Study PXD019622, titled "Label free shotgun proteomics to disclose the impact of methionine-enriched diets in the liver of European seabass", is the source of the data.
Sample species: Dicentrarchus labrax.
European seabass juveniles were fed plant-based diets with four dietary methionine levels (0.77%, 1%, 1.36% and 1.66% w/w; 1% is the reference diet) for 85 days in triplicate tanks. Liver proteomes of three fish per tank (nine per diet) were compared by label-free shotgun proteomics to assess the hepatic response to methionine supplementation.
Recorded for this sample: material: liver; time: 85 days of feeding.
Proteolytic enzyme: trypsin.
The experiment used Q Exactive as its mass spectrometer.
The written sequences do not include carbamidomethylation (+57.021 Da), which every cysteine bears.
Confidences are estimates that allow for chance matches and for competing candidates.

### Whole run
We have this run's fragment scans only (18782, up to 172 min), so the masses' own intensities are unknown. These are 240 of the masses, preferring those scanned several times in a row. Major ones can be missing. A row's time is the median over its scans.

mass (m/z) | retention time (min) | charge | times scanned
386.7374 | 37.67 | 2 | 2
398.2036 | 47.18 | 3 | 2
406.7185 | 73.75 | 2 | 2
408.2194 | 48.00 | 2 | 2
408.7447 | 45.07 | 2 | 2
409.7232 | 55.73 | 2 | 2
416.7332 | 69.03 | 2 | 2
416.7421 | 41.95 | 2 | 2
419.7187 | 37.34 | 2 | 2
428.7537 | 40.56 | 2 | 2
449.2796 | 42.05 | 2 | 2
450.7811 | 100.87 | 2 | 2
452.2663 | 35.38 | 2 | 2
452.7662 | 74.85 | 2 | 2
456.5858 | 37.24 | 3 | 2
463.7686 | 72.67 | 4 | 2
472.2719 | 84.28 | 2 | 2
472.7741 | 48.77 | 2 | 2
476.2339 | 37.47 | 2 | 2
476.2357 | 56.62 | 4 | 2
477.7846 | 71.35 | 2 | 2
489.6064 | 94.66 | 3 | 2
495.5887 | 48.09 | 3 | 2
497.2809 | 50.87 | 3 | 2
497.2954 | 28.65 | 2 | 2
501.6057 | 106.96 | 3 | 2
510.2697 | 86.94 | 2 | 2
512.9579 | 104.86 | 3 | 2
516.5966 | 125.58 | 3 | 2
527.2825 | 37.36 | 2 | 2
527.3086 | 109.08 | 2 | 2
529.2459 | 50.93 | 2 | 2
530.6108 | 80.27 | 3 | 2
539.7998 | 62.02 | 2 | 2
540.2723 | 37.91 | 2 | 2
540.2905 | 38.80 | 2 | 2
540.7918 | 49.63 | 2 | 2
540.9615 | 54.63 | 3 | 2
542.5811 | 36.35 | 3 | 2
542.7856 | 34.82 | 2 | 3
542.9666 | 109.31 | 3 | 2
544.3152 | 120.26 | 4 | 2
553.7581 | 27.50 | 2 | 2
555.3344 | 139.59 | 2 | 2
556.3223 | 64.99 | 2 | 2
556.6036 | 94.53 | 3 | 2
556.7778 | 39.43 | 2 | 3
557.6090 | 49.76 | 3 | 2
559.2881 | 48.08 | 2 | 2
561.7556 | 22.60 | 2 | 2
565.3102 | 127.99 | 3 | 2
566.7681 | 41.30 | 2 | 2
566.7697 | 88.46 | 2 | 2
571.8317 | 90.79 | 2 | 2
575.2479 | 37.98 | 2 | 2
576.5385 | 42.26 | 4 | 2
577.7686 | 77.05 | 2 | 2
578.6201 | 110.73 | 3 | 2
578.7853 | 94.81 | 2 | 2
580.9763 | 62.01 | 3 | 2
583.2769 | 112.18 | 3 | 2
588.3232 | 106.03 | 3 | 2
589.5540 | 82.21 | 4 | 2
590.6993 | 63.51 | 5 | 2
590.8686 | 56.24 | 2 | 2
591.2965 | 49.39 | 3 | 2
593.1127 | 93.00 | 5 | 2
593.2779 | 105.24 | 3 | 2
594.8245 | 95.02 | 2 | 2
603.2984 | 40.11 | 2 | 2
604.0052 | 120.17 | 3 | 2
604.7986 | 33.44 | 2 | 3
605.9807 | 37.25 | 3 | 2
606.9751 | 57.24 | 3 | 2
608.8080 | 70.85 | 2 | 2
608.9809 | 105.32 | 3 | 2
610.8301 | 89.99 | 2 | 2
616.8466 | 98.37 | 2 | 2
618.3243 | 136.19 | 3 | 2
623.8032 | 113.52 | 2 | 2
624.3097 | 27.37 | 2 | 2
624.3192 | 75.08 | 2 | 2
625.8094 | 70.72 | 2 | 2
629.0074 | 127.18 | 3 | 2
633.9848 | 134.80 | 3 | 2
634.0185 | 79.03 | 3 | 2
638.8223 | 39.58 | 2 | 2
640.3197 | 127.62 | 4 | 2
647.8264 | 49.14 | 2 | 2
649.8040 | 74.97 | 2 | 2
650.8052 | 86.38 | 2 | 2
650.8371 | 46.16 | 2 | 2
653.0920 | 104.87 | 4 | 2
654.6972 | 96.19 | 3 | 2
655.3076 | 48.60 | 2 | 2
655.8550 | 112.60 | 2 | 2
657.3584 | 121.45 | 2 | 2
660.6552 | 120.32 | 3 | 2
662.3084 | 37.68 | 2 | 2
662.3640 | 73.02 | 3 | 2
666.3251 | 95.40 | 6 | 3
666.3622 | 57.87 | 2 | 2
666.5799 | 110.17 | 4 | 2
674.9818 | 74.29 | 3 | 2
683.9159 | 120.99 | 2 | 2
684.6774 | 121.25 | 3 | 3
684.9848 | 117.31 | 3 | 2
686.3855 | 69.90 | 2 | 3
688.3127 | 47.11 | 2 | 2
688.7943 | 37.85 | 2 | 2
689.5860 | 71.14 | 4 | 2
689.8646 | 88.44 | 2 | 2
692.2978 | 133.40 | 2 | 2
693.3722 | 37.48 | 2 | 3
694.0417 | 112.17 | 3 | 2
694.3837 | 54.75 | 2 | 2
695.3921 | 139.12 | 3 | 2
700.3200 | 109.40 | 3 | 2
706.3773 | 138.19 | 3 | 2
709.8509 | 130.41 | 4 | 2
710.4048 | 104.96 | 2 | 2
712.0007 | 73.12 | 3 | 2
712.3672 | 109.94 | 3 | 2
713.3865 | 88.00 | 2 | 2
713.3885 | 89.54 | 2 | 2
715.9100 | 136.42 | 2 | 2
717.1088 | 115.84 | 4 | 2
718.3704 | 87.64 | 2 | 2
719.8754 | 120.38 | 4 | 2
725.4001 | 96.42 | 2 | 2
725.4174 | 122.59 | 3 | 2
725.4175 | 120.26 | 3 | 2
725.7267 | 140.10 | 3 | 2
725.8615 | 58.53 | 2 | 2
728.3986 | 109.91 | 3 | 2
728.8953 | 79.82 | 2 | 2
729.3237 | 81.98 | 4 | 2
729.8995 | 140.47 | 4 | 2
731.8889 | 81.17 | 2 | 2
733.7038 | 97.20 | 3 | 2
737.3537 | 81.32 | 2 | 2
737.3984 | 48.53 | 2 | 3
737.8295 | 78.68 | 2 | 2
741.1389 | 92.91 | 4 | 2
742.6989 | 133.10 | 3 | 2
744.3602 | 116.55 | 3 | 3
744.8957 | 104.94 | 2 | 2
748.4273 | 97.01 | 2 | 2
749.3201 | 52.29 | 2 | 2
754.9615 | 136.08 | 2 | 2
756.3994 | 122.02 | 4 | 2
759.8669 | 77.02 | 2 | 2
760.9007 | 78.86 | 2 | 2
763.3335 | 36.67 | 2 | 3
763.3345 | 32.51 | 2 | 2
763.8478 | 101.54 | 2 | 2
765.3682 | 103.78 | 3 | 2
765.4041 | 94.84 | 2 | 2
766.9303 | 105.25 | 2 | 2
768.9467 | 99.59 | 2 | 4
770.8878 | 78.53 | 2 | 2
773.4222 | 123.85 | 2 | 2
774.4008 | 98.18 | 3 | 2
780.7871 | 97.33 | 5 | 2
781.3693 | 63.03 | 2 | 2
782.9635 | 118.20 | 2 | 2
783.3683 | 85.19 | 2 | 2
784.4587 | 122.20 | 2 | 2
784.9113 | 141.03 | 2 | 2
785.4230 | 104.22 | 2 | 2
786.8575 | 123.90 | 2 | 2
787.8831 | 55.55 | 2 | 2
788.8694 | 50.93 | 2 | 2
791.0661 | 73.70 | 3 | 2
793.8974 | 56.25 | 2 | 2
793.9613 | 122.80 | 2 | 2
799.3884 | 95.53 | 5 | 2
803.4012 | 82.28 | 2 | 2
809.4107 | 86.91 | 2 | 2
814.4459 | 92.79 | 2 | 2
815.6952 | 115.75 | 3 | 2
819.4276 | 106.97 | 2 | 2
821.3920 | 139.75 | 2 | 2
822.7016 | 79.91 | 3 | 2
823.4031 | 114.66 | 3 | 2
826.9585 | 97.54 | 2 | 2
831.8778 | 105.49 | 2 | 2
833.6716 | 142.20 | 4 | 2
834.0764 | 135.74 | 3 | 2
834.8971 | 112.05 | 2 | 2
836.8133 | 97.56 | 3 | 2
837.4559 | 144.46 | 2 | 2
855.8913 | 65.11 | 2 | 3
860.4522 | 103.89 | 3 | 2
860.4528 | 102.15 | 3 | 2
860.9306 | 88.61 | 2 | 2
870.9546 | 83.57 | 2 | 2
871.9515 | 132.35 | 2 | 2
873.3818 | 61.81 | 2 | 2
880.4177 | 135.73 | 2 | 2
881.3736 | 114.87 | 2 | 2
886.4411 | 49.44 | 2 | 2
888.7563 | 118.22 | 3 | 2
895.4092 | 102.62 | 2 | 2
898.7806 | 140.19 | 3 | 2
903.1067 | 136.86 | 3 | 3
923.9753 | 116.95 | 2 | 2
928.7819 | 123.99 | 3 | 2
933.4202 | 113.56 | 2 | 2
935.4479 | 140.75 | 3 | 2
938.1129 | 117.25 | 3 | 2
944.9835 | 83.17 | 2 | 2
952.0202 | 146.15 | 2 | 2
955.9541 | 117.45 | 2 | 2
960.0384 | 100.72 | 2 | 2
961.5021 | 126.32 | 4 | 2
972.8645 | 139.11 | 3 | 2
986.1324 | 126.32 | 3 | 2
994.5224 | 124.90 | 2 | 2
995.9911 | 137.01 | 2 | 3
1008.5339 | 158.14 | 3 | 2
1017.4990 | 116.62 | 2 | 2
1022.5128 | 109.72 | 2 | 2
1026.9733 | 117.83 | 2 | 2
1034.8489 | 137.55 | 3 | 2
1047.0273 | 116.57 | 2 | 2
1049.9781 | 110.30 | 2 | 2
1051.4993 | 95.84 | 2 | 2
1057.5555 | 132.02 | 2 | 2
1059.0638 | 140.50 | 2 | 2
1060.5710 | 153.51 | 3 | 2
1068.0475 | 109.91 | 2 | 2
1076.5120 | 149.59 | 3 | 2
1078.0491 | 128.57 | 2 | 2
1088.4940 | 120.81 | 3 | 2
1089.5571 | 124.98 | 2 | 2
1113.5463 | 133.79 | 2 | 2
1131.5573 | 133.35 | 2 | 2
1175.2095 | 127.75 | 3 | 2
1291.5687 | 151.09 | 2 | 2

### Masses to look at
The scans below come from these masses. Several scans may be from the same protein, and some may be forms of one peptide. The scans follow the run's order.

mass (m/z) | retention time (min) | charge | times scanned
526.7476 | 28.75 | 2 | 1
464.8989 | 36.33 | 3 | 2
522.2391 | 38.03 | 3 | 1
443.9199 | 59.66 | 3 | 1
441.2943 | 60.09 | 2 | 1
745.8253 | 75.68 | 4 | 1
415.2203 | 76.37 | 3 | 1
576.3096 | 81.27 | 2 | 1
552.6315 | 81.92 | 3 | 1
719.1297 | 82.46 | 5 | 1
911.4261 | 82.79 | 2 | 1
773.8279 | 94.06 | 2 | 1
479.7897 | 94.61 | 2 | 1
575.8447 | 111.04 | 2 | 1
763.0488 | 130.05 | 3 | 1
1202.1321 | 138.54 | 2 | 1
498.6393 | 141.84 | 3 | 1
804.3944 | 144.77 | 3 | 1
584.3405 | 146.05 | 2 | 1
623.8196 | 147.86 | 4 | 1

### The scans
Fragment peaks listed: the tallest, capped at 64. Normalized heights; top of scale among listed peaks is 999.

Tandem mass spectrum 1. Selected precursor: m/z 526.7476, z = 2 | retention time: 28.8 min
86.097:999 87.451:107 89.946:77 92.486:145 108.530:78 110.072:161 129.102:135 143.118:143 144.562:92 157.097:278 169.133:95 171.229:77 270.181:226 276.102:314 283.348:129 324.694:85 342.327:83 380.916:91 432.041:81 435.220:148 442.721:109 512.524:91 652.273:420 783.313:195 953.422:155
Matched peaks:
* 435.22 = y4
* 652.27 = y6 +GC
* 783.31 = y7 +M
* 953.42 = y9 +GL
* 157.10 = b2 +VG
* 270.18 = b3 +L
* 129.10 = a2
* 86.10 = imm L/I
Call: VGLMGCNSSK
Certainty: 0.99
Alternatives: nothing close
Source protein: Alanine--glyoxylate aminotransferase (A0A8C4I0Z6)

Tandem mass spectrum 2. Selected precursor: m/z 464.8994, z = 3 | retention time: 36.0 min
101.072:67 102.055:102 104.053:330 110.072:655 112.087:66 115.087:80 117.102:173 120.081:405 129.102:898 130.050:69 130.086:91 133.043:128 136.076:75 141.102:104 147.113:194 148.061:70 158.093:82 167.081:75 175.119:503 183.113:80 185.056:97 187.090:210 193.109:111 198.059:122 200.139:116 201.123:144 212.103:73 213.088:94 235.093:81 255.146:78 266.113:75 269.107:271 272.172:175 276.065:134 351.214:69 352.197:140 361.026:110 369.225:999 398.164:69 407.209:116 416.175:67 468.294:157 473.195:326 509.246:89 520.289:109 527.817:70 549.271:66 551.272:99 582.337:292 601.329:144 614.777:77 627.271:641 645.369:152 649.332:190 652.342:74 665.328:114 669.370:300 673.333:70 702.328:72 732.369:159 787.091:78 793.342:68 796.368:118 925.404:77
Matched peaks:
* 175.12 = y1 +R
* 272.17 = y2 +P
* 369.23 = y3 +P
* 468.29 = y4 +V
* 582.34 = y5 +N
* 669.37 = y6 +S
* 269.11 = b2 +HM
* 416.18 = b3 +F
* 473.20 = b4 +G
* 627.27 = b6 +PG
* 925.40 = b9 +PSN
* 158.09 = y1-NH3
* 255.15 = y2-NH3
* 351.21 = y3-H2O
* 352.20 = y3-NH3
* 652.34 = y6-NH3
* 398.16 = b3-H2O
* 793.34 = b8-H2O
* 212.10 = internal-GPG
* 104.05 = imm M
* 110.07 = imm H
* 112.09 = imm R-NH3
* 120.08 = imm F
Call: HMFGPGPSNVPPR
Certainty: 0.99
Alternatives: nothing close
Source protein: Alanine--glyoxylate aminotransferase (A0A8C4I0Z6)

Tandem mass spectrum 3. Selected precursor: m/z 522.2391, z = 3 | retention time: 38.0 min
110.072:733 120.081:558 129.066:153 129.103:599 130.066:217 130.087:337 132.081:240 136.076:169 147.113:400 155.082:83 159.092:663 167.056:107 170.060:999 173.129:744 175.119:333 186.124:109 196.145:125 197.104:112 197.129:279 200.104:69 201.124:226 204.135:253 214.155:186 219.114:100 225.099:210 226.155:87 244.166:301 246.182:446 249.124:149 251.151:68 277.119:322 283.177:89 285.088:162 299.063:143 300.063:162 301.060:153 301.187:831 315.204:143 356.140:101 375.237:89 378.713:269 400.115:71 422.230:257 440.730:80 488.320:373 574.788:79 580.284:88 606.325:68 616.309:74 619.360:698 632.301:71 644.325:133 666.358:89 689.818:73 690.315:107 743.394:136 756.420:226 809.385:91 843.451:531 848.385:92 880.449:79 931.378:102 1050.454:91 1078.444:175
Matched peaks:
* 147.11 = y1 +K
* 204.14 = y2 +G
* 301.19 = y3 +P
* 606.33 = y6 +GTF
* 574.79 = y10 2+
* 632.30 = y11 2+ +D
* 689.82 = y12 2+ +D
* 129.10 = y1-H2O
* 130.09 = y1-NH3
* 186.12 = y2-H2O
* 283.18 = y3-H2O
* 120.08 = imm F
* 159.09 = imm W
* 690.32 = y12 2+ iso1
Call: WDDQREEGTFPGK
Certainty: 0.99
Alternatives: nothing close
Source protein: Cytochrome c oxidase subunit (CX6B1, E6ZGT4)
Probably co-isolated: SLSHMLTVR/2 at m/z 522.29, with y1 175.12, b2 201.12, y3 375.24, y4 488.32, y5 619.36, y6 756.42, y7 843.45

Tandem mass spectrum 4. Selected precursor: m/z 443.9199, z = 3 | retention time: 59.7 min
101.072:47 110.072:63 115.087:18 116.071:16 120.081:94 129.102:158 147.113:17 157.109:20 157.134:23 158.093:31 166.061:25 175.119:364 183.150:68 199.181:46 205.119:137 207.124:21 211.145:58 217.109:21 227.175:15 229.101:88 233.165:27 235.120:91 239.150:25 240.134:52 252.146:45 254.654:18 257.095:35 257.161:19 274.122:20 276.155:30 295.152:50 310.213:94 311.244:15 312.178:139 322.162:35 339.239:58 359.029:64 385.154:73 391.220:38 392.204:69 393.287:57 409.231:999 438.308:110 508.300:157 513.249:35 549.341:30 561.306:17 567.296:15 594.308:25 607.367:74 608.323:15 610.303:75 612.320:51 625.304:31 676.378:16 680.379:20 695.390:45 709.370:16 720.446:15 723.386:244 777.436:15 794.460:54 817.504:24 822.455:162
Matched peaks:
* 175.12 = y1 +R
* 312.18 = y2 +H
* 409.23 = y3 +P
* 205.12 = y3 2+
* 508.30 = y4 +V
* 254.65 = y4 2+
* 607.37 = y5 +V
* 720.45 = y6 +L
* 817.50 = y7 +P
* 274.12 = b2 +CL
* 385.15 = b3 +Q[-17.0265]
* 513.25 = b4 +K
* 610.30 = b5 +P
* 723.39 = b6 +L
* 822.46 = b7 +V
* 157.11 = y1-H2O
* 158.09 = y1-NH3
* 295.15 = y2-NH3
* 391.22 = y3-H2O
* 392.20 = y3-NH3
* 695.39 = a6
* 794.46 = a7
* 183.15 = internal-PL-CO
* 207.12 = internal-PH-CO
* 211.15 = internal-PL
* 235.12 = internal-PH
* 240.13 = internal-Q[-17.0265]K
* 310.21 = internal-PLV
* 339.24 = internal-KPL
* 438.31 = internal-KPLV
* 110.07 = imm H
Call: CLQ[-17.0265]KPLVVPHR
Certainty: 0.75
Alternatives: other (confidence 0.25)
Source protein: Alanine--glyoxylate aminotransferase (A0A8C4I0Z6), if the peptide is right

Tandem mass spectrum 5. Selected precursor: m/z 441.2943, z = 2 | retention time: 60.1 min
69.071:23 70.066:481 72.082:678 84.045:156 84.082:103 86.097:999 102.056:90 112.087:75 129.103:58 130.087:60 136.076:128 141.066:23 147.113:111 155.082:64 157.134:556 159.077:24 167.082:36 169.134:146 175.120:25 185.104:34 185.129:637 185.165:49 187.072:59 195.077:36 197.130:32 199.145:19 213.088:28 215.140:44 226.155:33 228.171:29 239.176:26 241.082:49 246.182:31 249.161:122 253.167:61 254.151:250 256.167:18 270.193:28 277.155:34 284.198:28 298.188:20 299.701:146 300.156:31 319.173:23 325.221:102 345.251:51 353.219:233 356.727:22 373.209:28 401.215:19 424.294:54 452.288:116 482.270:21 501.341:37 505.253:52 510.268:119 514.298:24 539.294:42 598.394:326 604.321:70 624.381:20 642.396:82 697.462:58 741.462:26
Matched peaks:
* 147.11 = y1 +K
* 246.18 = y2 +V
* 345.25 = y3 +V
* 501.34 = y5 +GV
* 598.39 = y6 +P
* 299.70 = y6 2+
* 697.46 = y7 +V
* 185.13 = b2 +AL
* 284.20 = b3 +V
* 129.10 = y1-H2O
* 130.09 = y1-NH3
* 228.17 = y2-H2O
* 157.13 = a2
* 155.08 = internal-PG
* 169.13 = internal-VP-CO
* 197.13 = internal-VP
* 199.15 = internal-VV
* 254.15 = internal-VPG
* 256.17 = internal-GVV
* 353.22 = internal-VPGV
* 452.29 = internal-PGVVV
* 70.07 = imm P
* 72.08 = imm V
* 84.08 = imm K-NH3
* 86.10 = imm L/I
Call: ALVPGVVVK
Certainty: 0.99
Alternatives: nothing close
Source protein: Cytochrome b-c1 complex subunit Rieske, mitochondrial (uqcrfs1, A0A8C4HR65)

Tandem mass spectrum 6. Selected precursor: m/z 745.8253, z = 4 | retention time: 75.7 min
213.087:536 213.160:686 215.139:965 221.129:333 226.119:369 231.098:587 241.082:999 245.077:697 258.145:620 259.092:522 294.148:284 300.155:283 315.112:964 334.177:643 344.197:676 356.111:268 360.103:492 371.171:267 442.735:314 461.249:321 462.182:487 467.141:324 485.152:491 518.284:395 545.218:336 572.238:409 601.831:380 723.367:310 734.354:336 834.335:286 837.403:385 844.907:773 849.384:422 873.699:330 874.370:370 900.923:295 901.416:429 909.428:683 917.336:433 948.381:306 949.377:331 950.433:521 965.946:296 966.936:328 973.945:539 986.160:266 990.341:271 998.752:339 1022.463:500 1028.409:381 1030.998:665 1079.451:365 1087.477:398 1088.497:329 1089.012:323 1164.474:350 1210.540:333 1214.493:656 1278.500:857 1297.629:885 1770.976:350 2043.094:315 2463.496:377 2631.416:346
Matched peaks:
* 518.28 = y4
* 734.35 = y6 +SE
* 849.38 = y7 +D
* 950.43 = y8 +T
* 1087.48 = y9 +H
* 1297.63 = y11 +PL
* 1079.45 = y18 2+
* 873.70 = y22 3+
* 215.14 = b2 +IT
* 258.15 = y2-H2O
* 344.20 = b3-H2O
* 315.11 = internal-PGC
* 462.18 = internal-FPGC
Call: ITFPGCFTNTCCSHPLHTDSELEEK
Certainty: 0.90
Alternatives: nothing close
Source protein: isopentenyl-diphosphate Delta-isomerase (idi1, A0A8P4G3Q9)

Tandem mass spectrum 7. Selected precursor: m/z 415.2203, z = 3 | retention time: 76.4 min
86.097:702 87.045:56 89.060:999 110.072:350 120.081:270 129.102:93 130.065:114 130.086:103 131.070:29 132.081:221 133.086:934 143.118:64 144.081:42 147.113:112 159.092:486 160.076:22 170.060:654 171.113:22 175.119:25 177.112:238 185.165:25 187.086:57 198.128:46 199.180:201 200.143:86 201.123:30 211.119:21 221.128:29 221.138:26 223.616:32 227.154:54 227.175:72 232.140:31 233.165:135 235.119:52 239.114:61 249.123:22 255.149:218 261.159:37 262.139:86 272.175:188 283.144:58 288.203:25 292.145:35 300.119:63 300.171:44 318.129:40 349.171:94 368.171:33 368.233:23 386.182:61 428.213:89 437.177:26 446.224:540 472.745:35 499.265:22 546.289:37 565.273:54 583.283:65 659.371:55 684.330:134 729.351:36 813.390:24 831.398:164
Matched peaks:
* 147.11 = y1 +K
* 262.14 = y2 +D
* 349.17 = y3 +S
* 446.22 = y4 +P
* 223.62 = y4 2+
* 583.28 = y5 +H
* 292.15 = y5 2+
* 684.33 = y6 +T
* 831.40 = y7 +F
* 472.75 = y8 2+ +L
* 300.17 = b2 +WL
* 129.10 = y1-H2O
* 130.09 = y1-NH3
* 428.21 = y4-H2O
* 565.27 = y5-H2O
* 813.39 = y7-H2O
* 272.18 = a2
* 199.18 = internal-LL-CO
* 211.12 = internal-TH-CO
* 221.13 = internal-FT-CO
* 227.18 = internal-LL
* 233.17 = internal-LF-CO
* 235.12 = internal-HP
* 239.11 = internal-TH
* 249.12 = internal-FT
* 261.16 = internal-LF
* 300.12 = internal-PSD
* 368.17 = internal-FTH-H2O
* 386.18 = internal-FTH
* 437.18 = internal-HPSD
* 499.27 = internal-LFTH
* 86.10 = imm L/I
* 110.07 = imm H
* 120.08 = imm F
* 159.09 = imm W
Call: WLLFTHPSDK
Certainty: 0.99
Alternatives: nothing close
Source protein: exo-alpha-sialidase (LOC127355164, A0A8C4EHT5)

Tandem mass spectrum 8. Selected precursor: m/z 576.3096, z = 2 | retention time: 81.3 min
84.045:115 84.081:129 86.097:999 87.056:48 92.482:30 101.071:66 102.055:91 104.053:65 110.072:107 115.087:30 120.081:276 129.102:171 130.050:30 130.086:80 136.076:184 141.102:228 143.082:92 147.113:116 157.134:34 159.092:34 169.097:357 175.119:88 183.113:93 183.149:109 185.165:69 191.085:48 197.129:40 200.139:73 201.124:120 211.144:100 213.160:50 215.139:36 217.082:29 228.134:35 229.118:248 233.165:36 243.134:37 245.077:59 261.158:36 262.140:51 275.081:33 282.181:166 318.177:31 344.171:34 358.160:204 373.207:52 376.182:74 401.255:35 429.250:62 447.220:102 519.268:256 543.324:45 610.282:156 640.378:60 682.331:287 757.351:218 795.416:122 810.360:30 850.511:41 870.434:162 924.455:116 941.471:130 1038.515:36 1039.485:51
Matched peaks:
* 147.11 = y1 +K
* 262.14 = y2 +D
* 376.18 = y3 +N
* 447.22 = y4 +A
* 610.28 = y5 +Y
* 757.35 = y6 +F
* 870.43 = y7 +L
* 941.47 = y8 +A
* 1038.52 = y9 +P
* 211.14 = b2 +IP
* 282.18 = b3 +A
* 129.10 = y1-H2O
* 130.09 = y1-NH3
* 183.15 = a2
* 141.10 = internal-PA-CO
* 169.10 = internal-PA
* 233.17 = internal-LF-CO
* 261.16 = internal-LF
* 429.25 = internal-PALF
* 84.08 = imm K-NH3
* 86.10 = imm L/I
* 87.06 = imm N
* 120.08 = imm F
* 136.08 = imm Y
Call: IPALFYANDK
Certainty: 0.99
Alternatives: nothing close
Source protein: exo-alpha-sialidase (LOC127355164, A0A8C4EHT5)
Probably co-isolated: LDELYGTWR/2 at m/z 576.79, with y1 175.12, b2 229.12, b3 358.16, y4 519.27, y5 682.33, y6 795.42, y7 924.46, y8 1039.49

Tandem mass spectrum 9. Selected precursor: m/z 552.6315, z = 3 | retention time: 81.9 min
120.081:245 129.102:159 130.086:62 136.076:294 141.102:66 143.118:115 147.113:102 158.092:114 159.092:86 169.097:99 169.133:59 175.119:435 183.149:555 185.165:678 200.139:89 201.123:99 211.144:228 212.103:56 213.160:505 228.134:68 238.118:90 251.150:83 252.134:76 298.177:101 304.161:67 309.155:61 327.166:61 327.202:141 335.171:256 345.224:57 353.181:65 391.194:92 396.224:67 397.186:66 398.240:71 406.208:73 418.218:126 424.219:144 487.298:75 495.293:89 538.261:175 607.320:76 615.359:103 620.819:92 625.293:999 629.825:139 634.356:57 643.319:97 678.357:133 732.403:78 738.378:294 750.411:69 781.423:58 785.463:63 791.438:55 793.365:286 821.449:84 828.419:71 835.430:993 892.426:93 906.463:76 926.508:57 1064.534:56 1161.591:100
Matched peaks:
* 175.12 = y1 +R
* 304.16 = y2 +E
* 391.19 = y3 +S
* 538.26 = y4 +F
* 625.29 = y5 +S
* 738.38 = y6 +I
* 835.43 = y7 +P
* 418.22 = y7 2+
* 906.46 = y8 +A
* 1064.53 = y10 +GT
* 1161.59 = y11 +P
* 629.83 = y12 2+ +P
* 213.16 = b2 +VL
* 327.20 = b3 +N
* 398.24 = b4 +A
* 495.29 = b5 +P
* 750.41 = b8 +PGT
* 821.45 = b9 +A
* 158.09 = y1-NH3
* 620.82 = y12-H2O 2+
* 732.40 = b8-H2O
* 185.17 = a2
* 141.10 = internal-AP-CO
* 169.10 = internal-AP
* 183.15 = internal-PI-CO
* 200.14 = internal-LN-CO
* 201.12 = internal-IS
* 211.14 = internal-PI
* 228.13 = internal-LN
* 252.13 = internal-PPG
* 298.18 = internal-PIS
* 327.17 = internal-PGTA
* 353.18 = internal-PPGT
* 396.22 = internal-LNAP
* 424.22 = internal-PPGTA
* 120.08 = imm F
Call: VLNAPPGTAPISFSER
Certainty: 0.99
Alternatives: nothing close
Source protein: Alanine--glyoxylate aminotransferase (A0A8C4I0Z6)

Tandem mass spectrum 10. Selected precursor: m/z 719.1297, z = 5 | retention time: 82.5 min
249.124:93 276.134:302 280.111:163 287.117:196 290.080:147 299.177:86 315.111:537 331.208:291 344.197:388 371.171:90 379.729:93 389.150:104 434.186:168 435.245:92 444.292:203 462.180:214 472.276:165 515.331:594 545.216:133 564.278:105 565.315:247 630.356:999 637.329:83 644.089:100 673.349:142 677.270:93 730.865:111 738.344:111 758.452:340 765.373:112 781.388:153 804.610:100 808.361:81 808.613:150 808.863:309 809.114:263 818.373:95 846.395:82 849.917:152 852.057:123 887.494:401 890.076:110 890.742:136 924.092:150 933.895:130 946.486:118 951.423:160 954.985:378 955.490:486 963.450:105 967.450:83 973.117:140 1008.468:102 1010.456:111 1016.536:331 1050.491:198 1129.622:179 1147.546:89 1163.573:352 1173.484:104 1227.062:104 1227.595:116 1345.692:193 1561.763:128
Compared with scan 6, this peptide measures about 611.34 Da heavier. Shifted by that mass: scan 6's y4 to 1129.62 (y10 here), y6 to 1345.69 (y12 here), y8 to 1561.76 (y14 here).
Matched peaks:
* 331.21 = y3 +GVR
* 444.29 = y4 +I
* 515.33 = y5 +A
* 630.36 = y6 +D
* 758.45 = y7 +K
* 379.73 = y7 2+
* 887.49 = y8 +E
* 1016.54 = y9 +E
* 1129.62 = y10 +L
* 565.32 = y10 2+
* 1345.69 = y12 +SE
* 673.35 = y12 2+
* 730.87 = y13 2+ +D
* 1561.76 = y14 +T
* 781.39 = y14 2+
* 849.92 = y15 2+ +H
* 954.99 = y17 2+ +PL
* 1227.06 = y21 2+
* 818.37 = y21 3+
* 852.06 = y22 3+ +T
* 890.08 = y23 3+ +N
* 435.25 = y8-H2O 2+
* 344.20 = b3-H2O
* 249.12 = internal-TF
* 315.11 = internal-PGC
* 462.18 = internal-FPGC
* 564.28 = internal-PLHTD
* 677.27 = internal-PGCFTN
* 955.49 = y17 2+ iso1
Call: ITFPGCFTNTCCSHPLHTDSELEEKDAIGVR
Certainty: 0.99
Alternatives: nothing close
Source protein: isopentenyl-diphosphate Delta-isomerase (idi1, A0A8P4G3Q9)

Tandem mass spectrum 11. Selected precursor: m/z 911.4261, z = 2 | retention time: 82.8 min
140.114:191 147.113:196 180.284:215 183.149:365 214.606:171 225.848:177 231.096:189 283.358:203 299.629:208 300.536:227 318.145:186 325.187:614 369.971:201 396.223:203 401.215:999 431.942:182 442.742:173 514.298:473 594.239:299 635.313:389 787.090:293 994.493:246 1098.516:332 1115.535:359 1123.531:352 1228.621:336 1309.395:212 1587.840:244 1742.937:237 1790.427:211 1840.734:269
Matched peaks:
* 401.22 = y3 +PER
* 514.30 = y4 +I
* 1115.54 = y9
* 1228.62 = y10 +I
* 594.24 = b5
* 1098.52 = y9-NH3
* 318.15 = b3-H2O
Call: STFEEIQQETDIPER
Certainty: 0.90
Alternatives: nothing close
Source protein: Cullin family profile domain-containing protein (cul3b, A0A8P4GNB2)

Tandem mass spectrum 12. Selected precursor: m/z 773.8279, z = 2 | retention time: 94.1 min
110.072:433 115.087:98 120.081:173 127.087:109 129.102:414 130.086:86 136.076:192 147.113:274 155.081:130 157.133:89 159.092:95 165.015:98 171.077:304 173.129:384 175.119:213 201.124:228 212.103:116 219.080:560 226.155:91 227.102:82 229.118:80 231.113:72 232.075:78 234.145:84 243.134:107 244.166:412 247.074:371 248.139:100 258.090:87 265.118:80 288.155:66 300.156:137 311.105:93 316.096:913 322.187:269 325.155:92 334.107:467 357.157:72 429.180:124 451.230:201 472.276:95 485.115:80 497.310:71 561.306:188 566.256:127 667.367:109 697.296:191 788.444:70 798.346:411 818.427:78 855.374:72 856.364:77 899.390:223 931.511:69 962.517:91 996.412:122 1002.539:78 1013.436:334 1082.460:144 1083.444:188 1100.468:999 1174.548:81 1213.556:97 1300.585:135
Matched peaks:
* 175.12 = y1 +R
* 322.19 = y2 +F
* 451.23 = y3 +E
* 566.26 = y4 +D
* 697.30 = y5 +M
* 798.35 = y6 +T
* 899.39 = y7 +T
* 1013.44 = y8 +N
* 1100.47 = y9 +S
* 1213.56 = y10 +I
* 1300.59 = y11 +S
* 247.07 = b2 +DM
* 334.11 = b3 +S
* 996.41 = y8-NH3
* 1082.46 = y9-H2O
* 1083.44 = y9-NH3
* 316.10 = b3-H2O
* 429.18 = b4-H2O
* 219.08 = a2
* 173.13 = internal-SI-CO
* 201.12 = internal-SI
* 288.16 = internal-SIS
* 120.08 = imm F
Call: DMSISNTTMDEFR
Certainty: 0.99
Alternatives: nothing close
Source protein: Cullin family profile domain-containing protein (cul3b, A0A8P4GNB2)

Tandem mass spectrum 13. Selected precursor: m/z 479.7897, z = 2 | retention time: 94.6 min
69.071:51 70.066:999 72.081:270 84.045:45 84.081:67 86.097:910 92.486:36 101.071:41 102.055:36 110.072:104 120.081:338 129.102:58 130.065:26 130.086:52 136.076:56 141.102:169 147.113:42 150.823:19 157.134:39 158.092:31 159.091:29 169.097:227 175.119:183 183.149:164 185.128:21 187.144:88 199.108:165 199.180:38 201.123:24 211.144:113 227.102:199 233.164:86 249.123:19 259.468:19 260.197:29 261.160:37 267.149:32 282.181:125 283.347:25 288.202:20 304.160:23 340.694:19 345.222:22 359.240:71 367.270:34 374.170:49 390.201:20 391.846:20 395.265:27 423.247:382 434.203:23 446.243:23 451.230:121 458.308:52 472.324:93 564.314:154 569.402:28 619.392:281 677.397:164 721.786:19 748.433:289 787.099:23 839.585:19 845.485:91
Matched peaks:
* 175.12 = y1 +R
* 304.16 = y2 +E
* 451.23 = y3 +F
* 564.31 = y4 +L
* 677.40 = y5 +L
* 748.43 = y6 +A
* 845.49 = y7 +P
* 423.25 = y7 2+
* 211.14 = b2 +IP
* 282.18 = b3 +A
* 395.27 = b4 +L
* 158.09 = y1-NH3
* 434.20 = y3-NH3
* 183.15 = a2
* 367.27 = a4
* 141.10 = internal-PA-CO
* 157.13 = internal-AL-CO
* 169.10 = internal-PA
* 185.13 = internal-AL
* 233.16 = internal-LF-CO
* 261.16 = internal-LF
* 390.20 = internal-LFE
* 70.07 = imm P
* 84.05 = imm E-H2O
* 86.10 = imm L/I
* 102.06 = imm E
* 120.08 = imm F
Call: IPALLFER
Certainty: 0.99
Alternatives: nothing close
Source protein: exo-alpha-sialidase (LOC127355034, A0A8C4EDD9)

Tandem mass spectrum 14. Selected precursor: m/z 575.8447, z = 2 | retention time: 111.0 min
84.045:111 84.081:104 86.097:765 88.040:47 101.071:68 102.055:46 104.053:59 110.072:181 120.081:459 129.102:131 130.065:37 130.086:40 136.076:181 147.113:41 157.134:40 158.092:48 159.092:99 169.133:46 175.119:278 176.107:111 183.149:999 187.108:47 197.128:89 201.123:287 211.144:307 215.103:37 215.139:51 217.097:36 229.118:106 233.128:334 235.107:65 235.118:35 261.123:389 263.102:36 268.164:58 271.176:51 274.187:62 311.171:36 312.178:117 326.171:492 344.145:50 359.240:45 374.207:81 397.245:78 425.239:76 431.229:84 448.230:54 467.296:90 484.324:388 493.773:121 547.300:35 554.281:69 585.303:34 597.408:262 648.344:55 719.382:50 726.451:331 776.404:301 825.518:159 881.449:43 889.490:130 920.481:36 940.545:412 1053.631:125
Matched peaks:
* 175.12 = y1 +R
* 484.32 = y4 +PVL
* 597.41 = y5 +I
* 726.45 = y6 +E
* 825.52 = y7 +V
* 940.55 = y8 +D
* 1053.63 = y9 +L
* 211.14 = b2 +PL
* 326.17 = b3 +D
* 425.24 = b4 +V
* 554.28 = b5 +E
* 158.09 = y1-NH3
* 271.18 = y2-NH3
* 467.30 = y4-NH3
* 183.15 = a2
* 397.25 = a4
* 169.13 = internal-PV-CO
* 187.11 = internal-DV-CO
* 197.13 = internal-PV
* 201.12 = internal-LD-CO
* 215.10 = internal-DV
* 229.12 = internal-LD
* 344.15 = internal-DVE
* 84.05 = imm E-H2O
* 86.10 = imm L/I
* 88.04 = imm D
* 102.06 = imm E
Call: PLDVEIPVLR
Certainty: 0.99
Alternatives: nothing close
Source protein: Tetratricopeptide repeat protein 27 (ttc27, A0A8P4JZQ4)

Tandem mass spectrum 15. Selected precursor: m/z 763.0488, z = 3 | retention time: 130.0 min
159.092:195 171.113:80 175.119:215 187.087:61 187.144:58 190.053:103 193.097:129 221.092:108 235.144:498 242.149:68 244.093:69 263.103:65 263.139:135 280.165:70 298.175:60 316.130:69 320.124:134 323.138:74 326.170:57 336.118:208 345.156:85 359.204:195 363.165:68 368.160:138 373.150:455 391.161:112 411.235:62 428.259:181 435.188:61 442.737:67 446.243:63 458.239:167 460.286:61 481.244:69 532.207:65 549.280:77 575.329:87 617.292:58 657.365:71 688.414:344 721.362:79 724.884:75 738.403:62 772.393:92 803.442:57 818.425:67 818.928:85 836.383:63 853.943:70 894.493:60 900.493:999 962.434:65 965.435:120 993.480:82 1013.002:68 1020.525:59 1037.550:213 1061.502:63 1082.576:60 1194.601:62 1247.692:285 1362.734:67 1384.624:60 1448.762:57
Matched peaks:
* 175.12 = y1 +R
* 428.26 = y4 +PGV
* 575.33 = y5 +F
* 688.41 = y6 +I
* 803.44 = y7 +D
* 900.49 = y8 +P
* 1037.55 = y9 +H
* 1247.69 = y11 +PL
* 1448.76 = y13 +SN
* 724.88 = y13 2+
* 1013.00 = y18 2+
* 263.14 = b2 +VY
* 435.19 = b4 +GD
* 411.24 = y4-NH3
* 1020.53 = y9-NH3
* 235.14 = a2
* 193.10 = internal-YG-CO
* 221.09 = internal-YG
* 263.10 = internal-DF
* 320.12 = internal-GDF
* 326.17 = internal-PDI
* 336.12 = internal-YGD
* 345.16 = internal-AWS
* 391.16 = internal-GDFA
* 159.09 = imm W
Call: VYGDFAWSNPLHPDIFPGVR
Certainty: 0.99
Alternatives: nothing close
Source protein: sphinganine-1-phosphate aldolase (sgpl1, A0A8C4EHV6)

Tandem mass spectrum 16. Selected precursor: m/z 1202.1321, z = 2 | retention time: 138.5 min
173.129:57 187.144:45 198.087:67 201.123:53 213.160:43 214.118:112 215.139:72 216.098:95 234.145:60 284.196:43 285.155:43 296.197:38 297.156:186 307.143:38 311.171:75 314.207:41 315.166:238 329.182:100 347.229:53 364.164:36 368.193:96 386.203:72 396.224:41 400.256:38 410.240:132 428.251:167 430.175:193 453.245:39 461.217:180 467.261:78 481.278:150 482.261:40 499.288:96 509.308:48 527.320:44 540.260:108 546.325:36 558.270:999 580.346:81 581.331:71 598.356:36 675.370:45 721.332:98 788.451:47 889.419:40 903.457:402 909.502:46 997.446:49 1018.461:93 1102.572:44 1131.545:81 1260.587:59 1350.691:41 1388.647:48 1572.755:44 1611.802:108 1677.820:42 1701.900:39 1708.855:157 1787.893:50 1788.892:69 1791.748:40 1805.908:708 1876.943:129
Matched peaks:
* 234.15 = y2 +SK
* 347.23 = y3 +L
* 546.33 = y5 +QA
* 675.37 = y6 +E
* 788.45 = y7 +I
* 1102.57 = y10 +NAE
* 1350.69 = y12 +FT
* 1611.80 = y15 +GGF
* 1708.86 = y16 +P
* 1805.91 = y17 +P
* 903.46 = y17 2+
* 1876.94 = y18 +A
* 214.12 = b2 +VN
* 315.17 = b3 +T
* 428.25 = b4 +I
* 527.32 = b5 +V
* 598.36 = b6 +A
* 400.26 = y4-H2O
* 1787.89 = y17-H2O
* 1788.89 = y17-NH3
* 297.16 = b3-H2O
* 410.24 = b4-H2O
* 509.31 = b5-H2O
* 580.35 = b6-H2O
* 581.33 = b6-NH3
* 173.13 = internal-LS-CO
* 187.14 = internal-TI-CO
* 198.09 = internal-NT-H2O
* 201.12 = internal-LS
* 213.16 = internal-IV
* 215.14 = internal-TI
* 216.10 = internal-NT
* 284.20 = internal-IVA
* 296.20 = internal-TIV-H2O
* 311.17 = internal-NTI-H2O
* 314.21 = internal-TIV
* 329.18 = internal-NTI
Call: VNTIVAPPGGFFTNAEIEQALSK
Certainty: 0.99
Alternatives: nothing close
Source protein: Alanine--glyoxylate aminotransferase (A0A8C4I0Z6)

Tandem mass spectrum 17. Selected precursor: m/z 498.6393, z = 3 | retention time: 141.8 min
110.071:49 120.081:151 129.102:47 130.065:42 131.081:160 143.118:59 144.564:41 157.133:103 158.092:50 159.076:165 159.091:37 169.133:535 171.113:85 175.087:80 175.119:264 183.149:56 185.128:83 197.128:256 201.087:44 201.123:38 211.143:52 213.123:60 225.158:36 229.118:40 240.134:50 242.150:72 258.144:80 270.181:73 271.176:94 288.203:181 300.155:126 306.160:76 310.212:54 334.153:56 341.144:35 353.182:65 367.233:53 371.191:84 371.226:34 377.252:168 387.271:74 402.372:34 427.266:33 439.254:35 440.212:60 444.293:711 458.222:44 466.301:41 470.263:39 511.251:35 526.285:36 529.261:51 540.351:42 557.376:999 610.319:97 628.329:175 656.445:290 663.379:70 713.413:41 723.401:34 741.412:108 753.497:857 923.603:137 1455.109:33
Matched peaks:
* 175.12 = y1 +R
* 288.20 = y2 +L
* 387.27 = y3 +V
* 444.29 = y4 +G
* 557.38 = y5 +L
* 656.45 = y6 +V
* 753.50 = y7 +P
* 377.25 = y7 2+
* 923.60 = y9 +GL
* 159.08 = b2 +SA
* 258.14 = b3 +V
* 458.22 = b5 +EA
* 628.33 = b7 +LG
* 741.41 = b8 +L
* 158.09 = y1-NH3
* 271.18 = y2-NH3
* 427.27 = y4-NH3
* 540.35 = y5-NH3
* 240.13 = b3-H2O
* 440.21 = b5-H2O
* 610.32 = b7-H2O
* 723.40 = b8-H2O
* 131.08 = a2
* 143.12 = internal-AV-CO
* 157.13 = internal-AL-CO
* 169.13 = internal-PV-CO
* 171.11 = internal-AV
* 183.15 = internal-LP-CO
* 185.13 = internal-AL
* 197.13 = internal-PV
* 201.09 = internal-EA
* 201.12 = internal-VE-CO
* 211.14 = internal-LP
* 229.12 = internal-VE
* 242.15 = internal-ALG
* 270.18 = internal-VLG
* 300.16 = internal-AVE
* 310.21 = internal-LPV
* 367.23 = internal-GLPV
* 371.19 = internal-AVEA
* 466.30 = internal-PVLGV
Call: SAVEALGLPVLGVLR
Certainty: 0.99
Alternatives: nothing close
Source protein: 3-ketoacyl-CoA thiolase B, peroxisomal (A0A8P4GCH1)

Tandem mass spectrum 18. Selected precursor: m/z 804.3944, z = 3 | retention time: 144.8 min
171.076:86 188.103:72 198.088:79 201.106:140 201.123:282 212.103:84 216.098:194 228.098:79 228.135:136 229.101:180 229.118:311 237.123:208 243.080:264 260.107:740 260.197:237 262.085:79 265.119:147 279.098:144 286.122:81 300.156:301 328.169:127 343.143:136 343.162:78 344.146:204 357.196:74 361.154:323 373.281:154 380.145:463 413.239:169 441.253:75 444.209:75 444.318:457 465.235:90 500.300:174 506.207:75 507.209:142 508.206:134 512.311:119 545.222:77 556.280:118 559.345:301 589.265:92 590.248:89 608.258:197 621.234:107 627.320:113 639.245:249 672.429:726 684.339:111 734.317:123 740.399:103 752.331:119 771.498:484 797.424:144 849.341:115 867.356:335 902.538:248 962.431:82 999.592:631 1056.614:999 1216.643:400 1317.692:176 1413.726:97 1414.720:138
Matched peaks:
* 260.20 = y2 +IK
* 373.28 = y3 +L
* 444.32 = y4 +A
* 559.35 = y5 +D
* 672.43 = y6 +L
* 771.50 = y7 +V
* 902.54 = y8 +M
* 999.59 = y9 +P
* 500.30 = y9 2+
* 1056.61 = y10 +G
* 1216.64 = y11 +C
* 1317.69 = y12 +T
* 260.11 = b2 +MQ
* 361.15 = b3 +T
* 639.25 = b5 +YD
* 752.33 = b6 +I
* 867.36 = b7 +D
* 1413.73 = y13-H2O
* 1414.72 = y13-NH3
* 243.08 = b2-NH3
* 343.14 = b3-H2O
* 506.21 = b4-H2O
* 621.23 = b5-H2O
* 734.32 = b6-H2O
* 849.34 = b7-H2O
* 962.43 = b8-H2O
* 188.10 = internal-NT-CO
* 198.09 = internal-NT-H2O
* 201.11 = internal-PM-CO
* 201.12 = internal-DI-CO
* 216.10 = internal-NT
* 228.14 = internal-LN
* 229.10 = internal-PM
* 229.12 = internal-DI
* 237.12 = internal-TY-CO
* 262.09 = internal-TC
* 265.12 = internal-TY
* 279.10 = internal-YD
* 286.12 = internal-GPM
* 300.16 = internal-LDA
* 328.17 = internal-PMV
* 343.16 = internal-DLN
* 344.15 = internal-DID
* 380.15 = internal-TYD
* 413.24 = internal-LDAL
* 441.25 = internal-PMVL
* 444.21 = internal-DLNT
* 507.21 = internal-YDID
* 508.21 = internal-QTYD
* 556.28 = internal-PMVLD
* 627.32 = internal-PMVLDA
Call: MQTYDIDLNTCGPMVLDALIK
Certainty: 0.99
Alternatives: nothing close
Source protein: Succinate dehydrogenase [ubiquinone] iron-sulfur subunit, mitochondrial (sdhb, A0A8C4EEV7)

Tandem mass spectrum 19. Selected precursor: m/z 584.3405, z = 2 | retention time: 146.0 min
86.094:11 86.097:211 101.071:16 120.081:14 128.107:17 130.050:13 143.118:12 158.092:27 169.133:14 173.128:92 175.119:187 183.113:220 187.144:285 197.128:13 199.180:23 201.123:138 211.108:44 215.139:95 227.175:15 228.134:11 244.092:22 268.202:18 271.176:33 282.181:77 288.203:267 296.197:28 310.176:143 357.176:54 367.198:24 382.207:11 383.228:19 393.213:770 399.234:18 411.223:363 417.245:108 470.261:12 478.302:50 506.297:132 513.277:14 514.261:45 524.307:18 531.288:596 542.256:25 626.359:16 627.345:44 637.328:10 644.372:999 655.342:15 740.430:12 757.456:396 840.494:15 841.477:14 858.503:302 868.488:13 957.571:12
Matched peaks:
* 175.12 = y1 +R
* 288.20 = y2 +L
* 417.25 = y3 +E
* 531.29 = y4 +N
* 644.37 = y5 +L
* 757.46 = y6 +L
* 858.50 = y7 +T
* 957.57 = y8 +V
* 211.11 = b2 +[-17.0265]-QV
* 310.18 = b3 +V
* 411.22 = b4 +T
* 524.31 = b5 +L
* 158.09 = y1-NH3
* 271.18 = y2-NH3
* 399.23 = y3-H2O
* 513.28 = y4-H2O
* 514.26 = y4-NH3
* 626.36 = y5-H2O
* 627.35 = y5-NH3
* 740.43 = y6-NH3
* 840.49 = y7-H2O
* 841.48 = y7-NH3
* 393.21 = b4-H2O
* 506.30 = b5-H2O
* 183.11 = a2
* 282.18 = a3
* 383.23 = a4
* 173.13 = internal-VT-CO
* 187.14 = internal-TL-CO
* 197.13 = internal-TL-H2O
* 199.18 = internal-LL-CO
* 201.12 = internal-VT
* 215.14 = internal-TL
* 227.18 = internal-LL
* 228.13 = internal-LN
* 244.09 = internal-NE
* 357.18 = internal-LNE
* 470.26 = internal-LLNE
* 86.10 = imm L/I
* 101.07 = imm Q
Call: [-17.0265]-QVVTLLNELR
Certainty: 0.99
Alternatives: nothing close
Source protein: 3-ketoacyl-CoA thiolase B, peroxisomal (A0A8P4GCH1)

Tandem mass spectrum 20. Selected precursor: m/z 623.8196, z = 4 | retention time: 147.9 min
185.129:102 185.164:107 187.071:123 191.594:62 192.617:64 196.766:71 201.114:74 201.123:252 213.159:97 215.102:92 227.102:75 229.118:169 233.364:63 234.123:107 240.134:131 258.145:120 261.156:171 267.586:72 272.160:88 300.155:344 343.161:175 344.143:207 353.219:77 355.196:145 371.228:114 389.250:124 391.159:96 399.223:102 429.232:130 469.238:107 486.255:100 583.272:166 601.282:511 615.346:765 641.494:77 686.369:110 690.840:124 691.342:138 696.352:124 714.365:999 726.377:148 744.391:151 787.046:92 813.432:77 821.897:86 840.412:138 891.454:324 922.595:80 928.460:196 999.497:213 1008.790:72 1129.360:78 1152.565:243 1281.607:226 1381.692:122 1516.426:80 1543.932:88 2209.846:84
Matched peaks:
* 261.16 = y2 +NK
* 389.25 = y3 +K
* 615.35 = y5 +PE
* 744.39 = y6 +E
* 891.45 = y7 +F
* 1152.57 = y9 +NF
* 1281.61 = y10 +E
* 690.84 = y11 2+ +V
* 840.41 = y14 2+ +DAI
* 258.15 = b2 +KE
* 371.23 = b3 +L
* 486.26 = b4 +D
* 601.28 = b5 +D
* 714.37 = b6 +L
* 813.43 = b7 +V
* 928.46 = b8 +D
* 999.50 = b9 +A
* 726.38 = y6-H2O
* 240.13 = b2-H2O
* 353.22 = b3-H2O
* 583.27 = b5-H2O
* 696.35 = b6-H2O
* 686.37 = a6
* 185.13 = internal-AI
* 185.16 = internal-LV-CO
* 187.07 = internal-DA
* 201.12 = internal-LD-CO
* 213.16 = internal-LV
* 215.10 = internal-VD
* 227.10 = internal-EP
* 229.12 = internal-LD
* 300.16 = internal-DAI
* 343.16 = internal-VEN
* 344.14 = internal-LDD
* 355.20 = internal-PEK
* 391.16 = internal-ENF
* 399.22 = internal-LVDA
* 469.24 = internal-PEKN
* 691.34 = y11 2+ iso1
Call: KELDDLVDAIVENFFEPEKNK
Certainty: 0.99
Alternatives: nothing close
Source protein: Phosphoglucomutase 2 (pgm2, A0A8C4IV70)

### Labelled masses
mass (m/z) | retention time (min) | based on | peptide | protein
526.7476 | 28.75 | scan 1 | VGLMGCNSSK | Alanine--glyoxylate aminotransferase (A0A8C4I0Z6)
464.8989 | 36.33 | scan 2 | HMFGPGPSNVPPR | Alanine--glyoxylate aminotransferase (A0A8C4I0Z6)
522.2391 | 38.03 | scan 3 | WDDQREEGTFPGK | CX6B1
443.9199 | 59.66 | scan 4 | CLQ[-17.0265]KPLVVPHR (uncertain) | Alanine--glyoxylate aminotransferase (A0A8C4I0Z6), if the peptide is right
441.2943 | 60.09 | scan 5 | ALVPGVVVK | uqcrfs1
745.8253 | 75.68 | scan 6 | ITFPGCFTNTCCSHPLHTDSELEEK | idi1
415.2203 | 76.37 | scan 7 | WLLFTHPSDK | exo-alpha-sialidase (A0A8C4EHT5)
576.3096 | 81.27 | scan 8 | IPALFYANDK | exo-alpha-sialidase (A0A8C4EHT5)
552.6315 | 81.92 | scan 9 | VLNAPPGTAPISFSER | Alanine--glyoxylate aminotransferase (A0A8C4I0Z6)
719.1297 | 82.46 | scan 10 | ITFPGCFTNTCCSHPLHTDSELEEKDAIGVR | idi1
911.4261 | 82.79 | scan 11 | STFEEIQQETDIPER | cul3b
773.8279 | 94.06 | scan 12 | DMSISNTTMDEFR | cul3b
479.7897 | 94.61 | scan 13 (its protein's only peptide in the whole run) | IPALLFER | exo-alpha-sialidase (A0A8C4EDD9) (rests on one peptide)
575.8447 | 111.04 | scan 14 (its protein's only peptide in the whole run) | PLDVEIPVLR | ttc27 (rests on one peptide)
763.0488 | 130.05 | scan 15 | VYGDFAWSNPLHPDIFPGVR | sgpl1
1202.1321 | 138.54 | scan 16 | VNTIVAPPGGFFTNAEIEQALSK | Alanine--glyoxylate aminotransferase (A0A8C4I0Z6)
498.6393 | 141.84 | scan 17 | SAVEALGLPVLGVLR | 3-ketoacyl-CoA thiolase B, peroxisomal (A0A8P4GCH1)
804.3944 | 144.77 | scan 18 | MQTYDIDLNTCGPMVLDALIK | sdhb
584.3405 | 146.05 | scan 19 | [-17.0265]-QVVTLLNELR | 3-ketoacyl-CoA thiolase B, peroxisomal (A0A8P4GCH1)
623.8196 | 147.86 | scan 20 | KELDDLVDAIVENFFEPEKNK | pgm2

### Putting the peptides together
- Scans 1, 2, 9 and 16: 4 peptides of Alanine--glyoxylate aminotransferase (A0A8C4I0Z6). These scans cover residues 50-62, 149-171, 236-251 and 388-397 of its 419 residues. Scan 4 may belong here too.
- Scans 6 and 10: 2 peptides of isopentenyl-diphosphate Delta-isomerase (idi1, A0A8P4G3Q9). These scans cover residues 175-205 of its 327 residues.
- Scans 7 and 8: 2 peptides of exo-alpha-sialidase (LOC127355164, A0A8C4EHT5). These scans cover residues 28-37 and 279-288 of its 365 residues.
- Scans 11 and 12: 2 peptides of Cullin family profile domain-containing protein (cul3b, A0A8P4GNB2). These scans cover residues 475-487 and 620-634 of its 777 residues.
- Scans 17 and 19: 2 peptides of 3-ketoacyl-CoA thiolase B, peroxisomal (A0A8P4GCH1). These scans cover residues 289-303 and 384-393 of its 422 residues.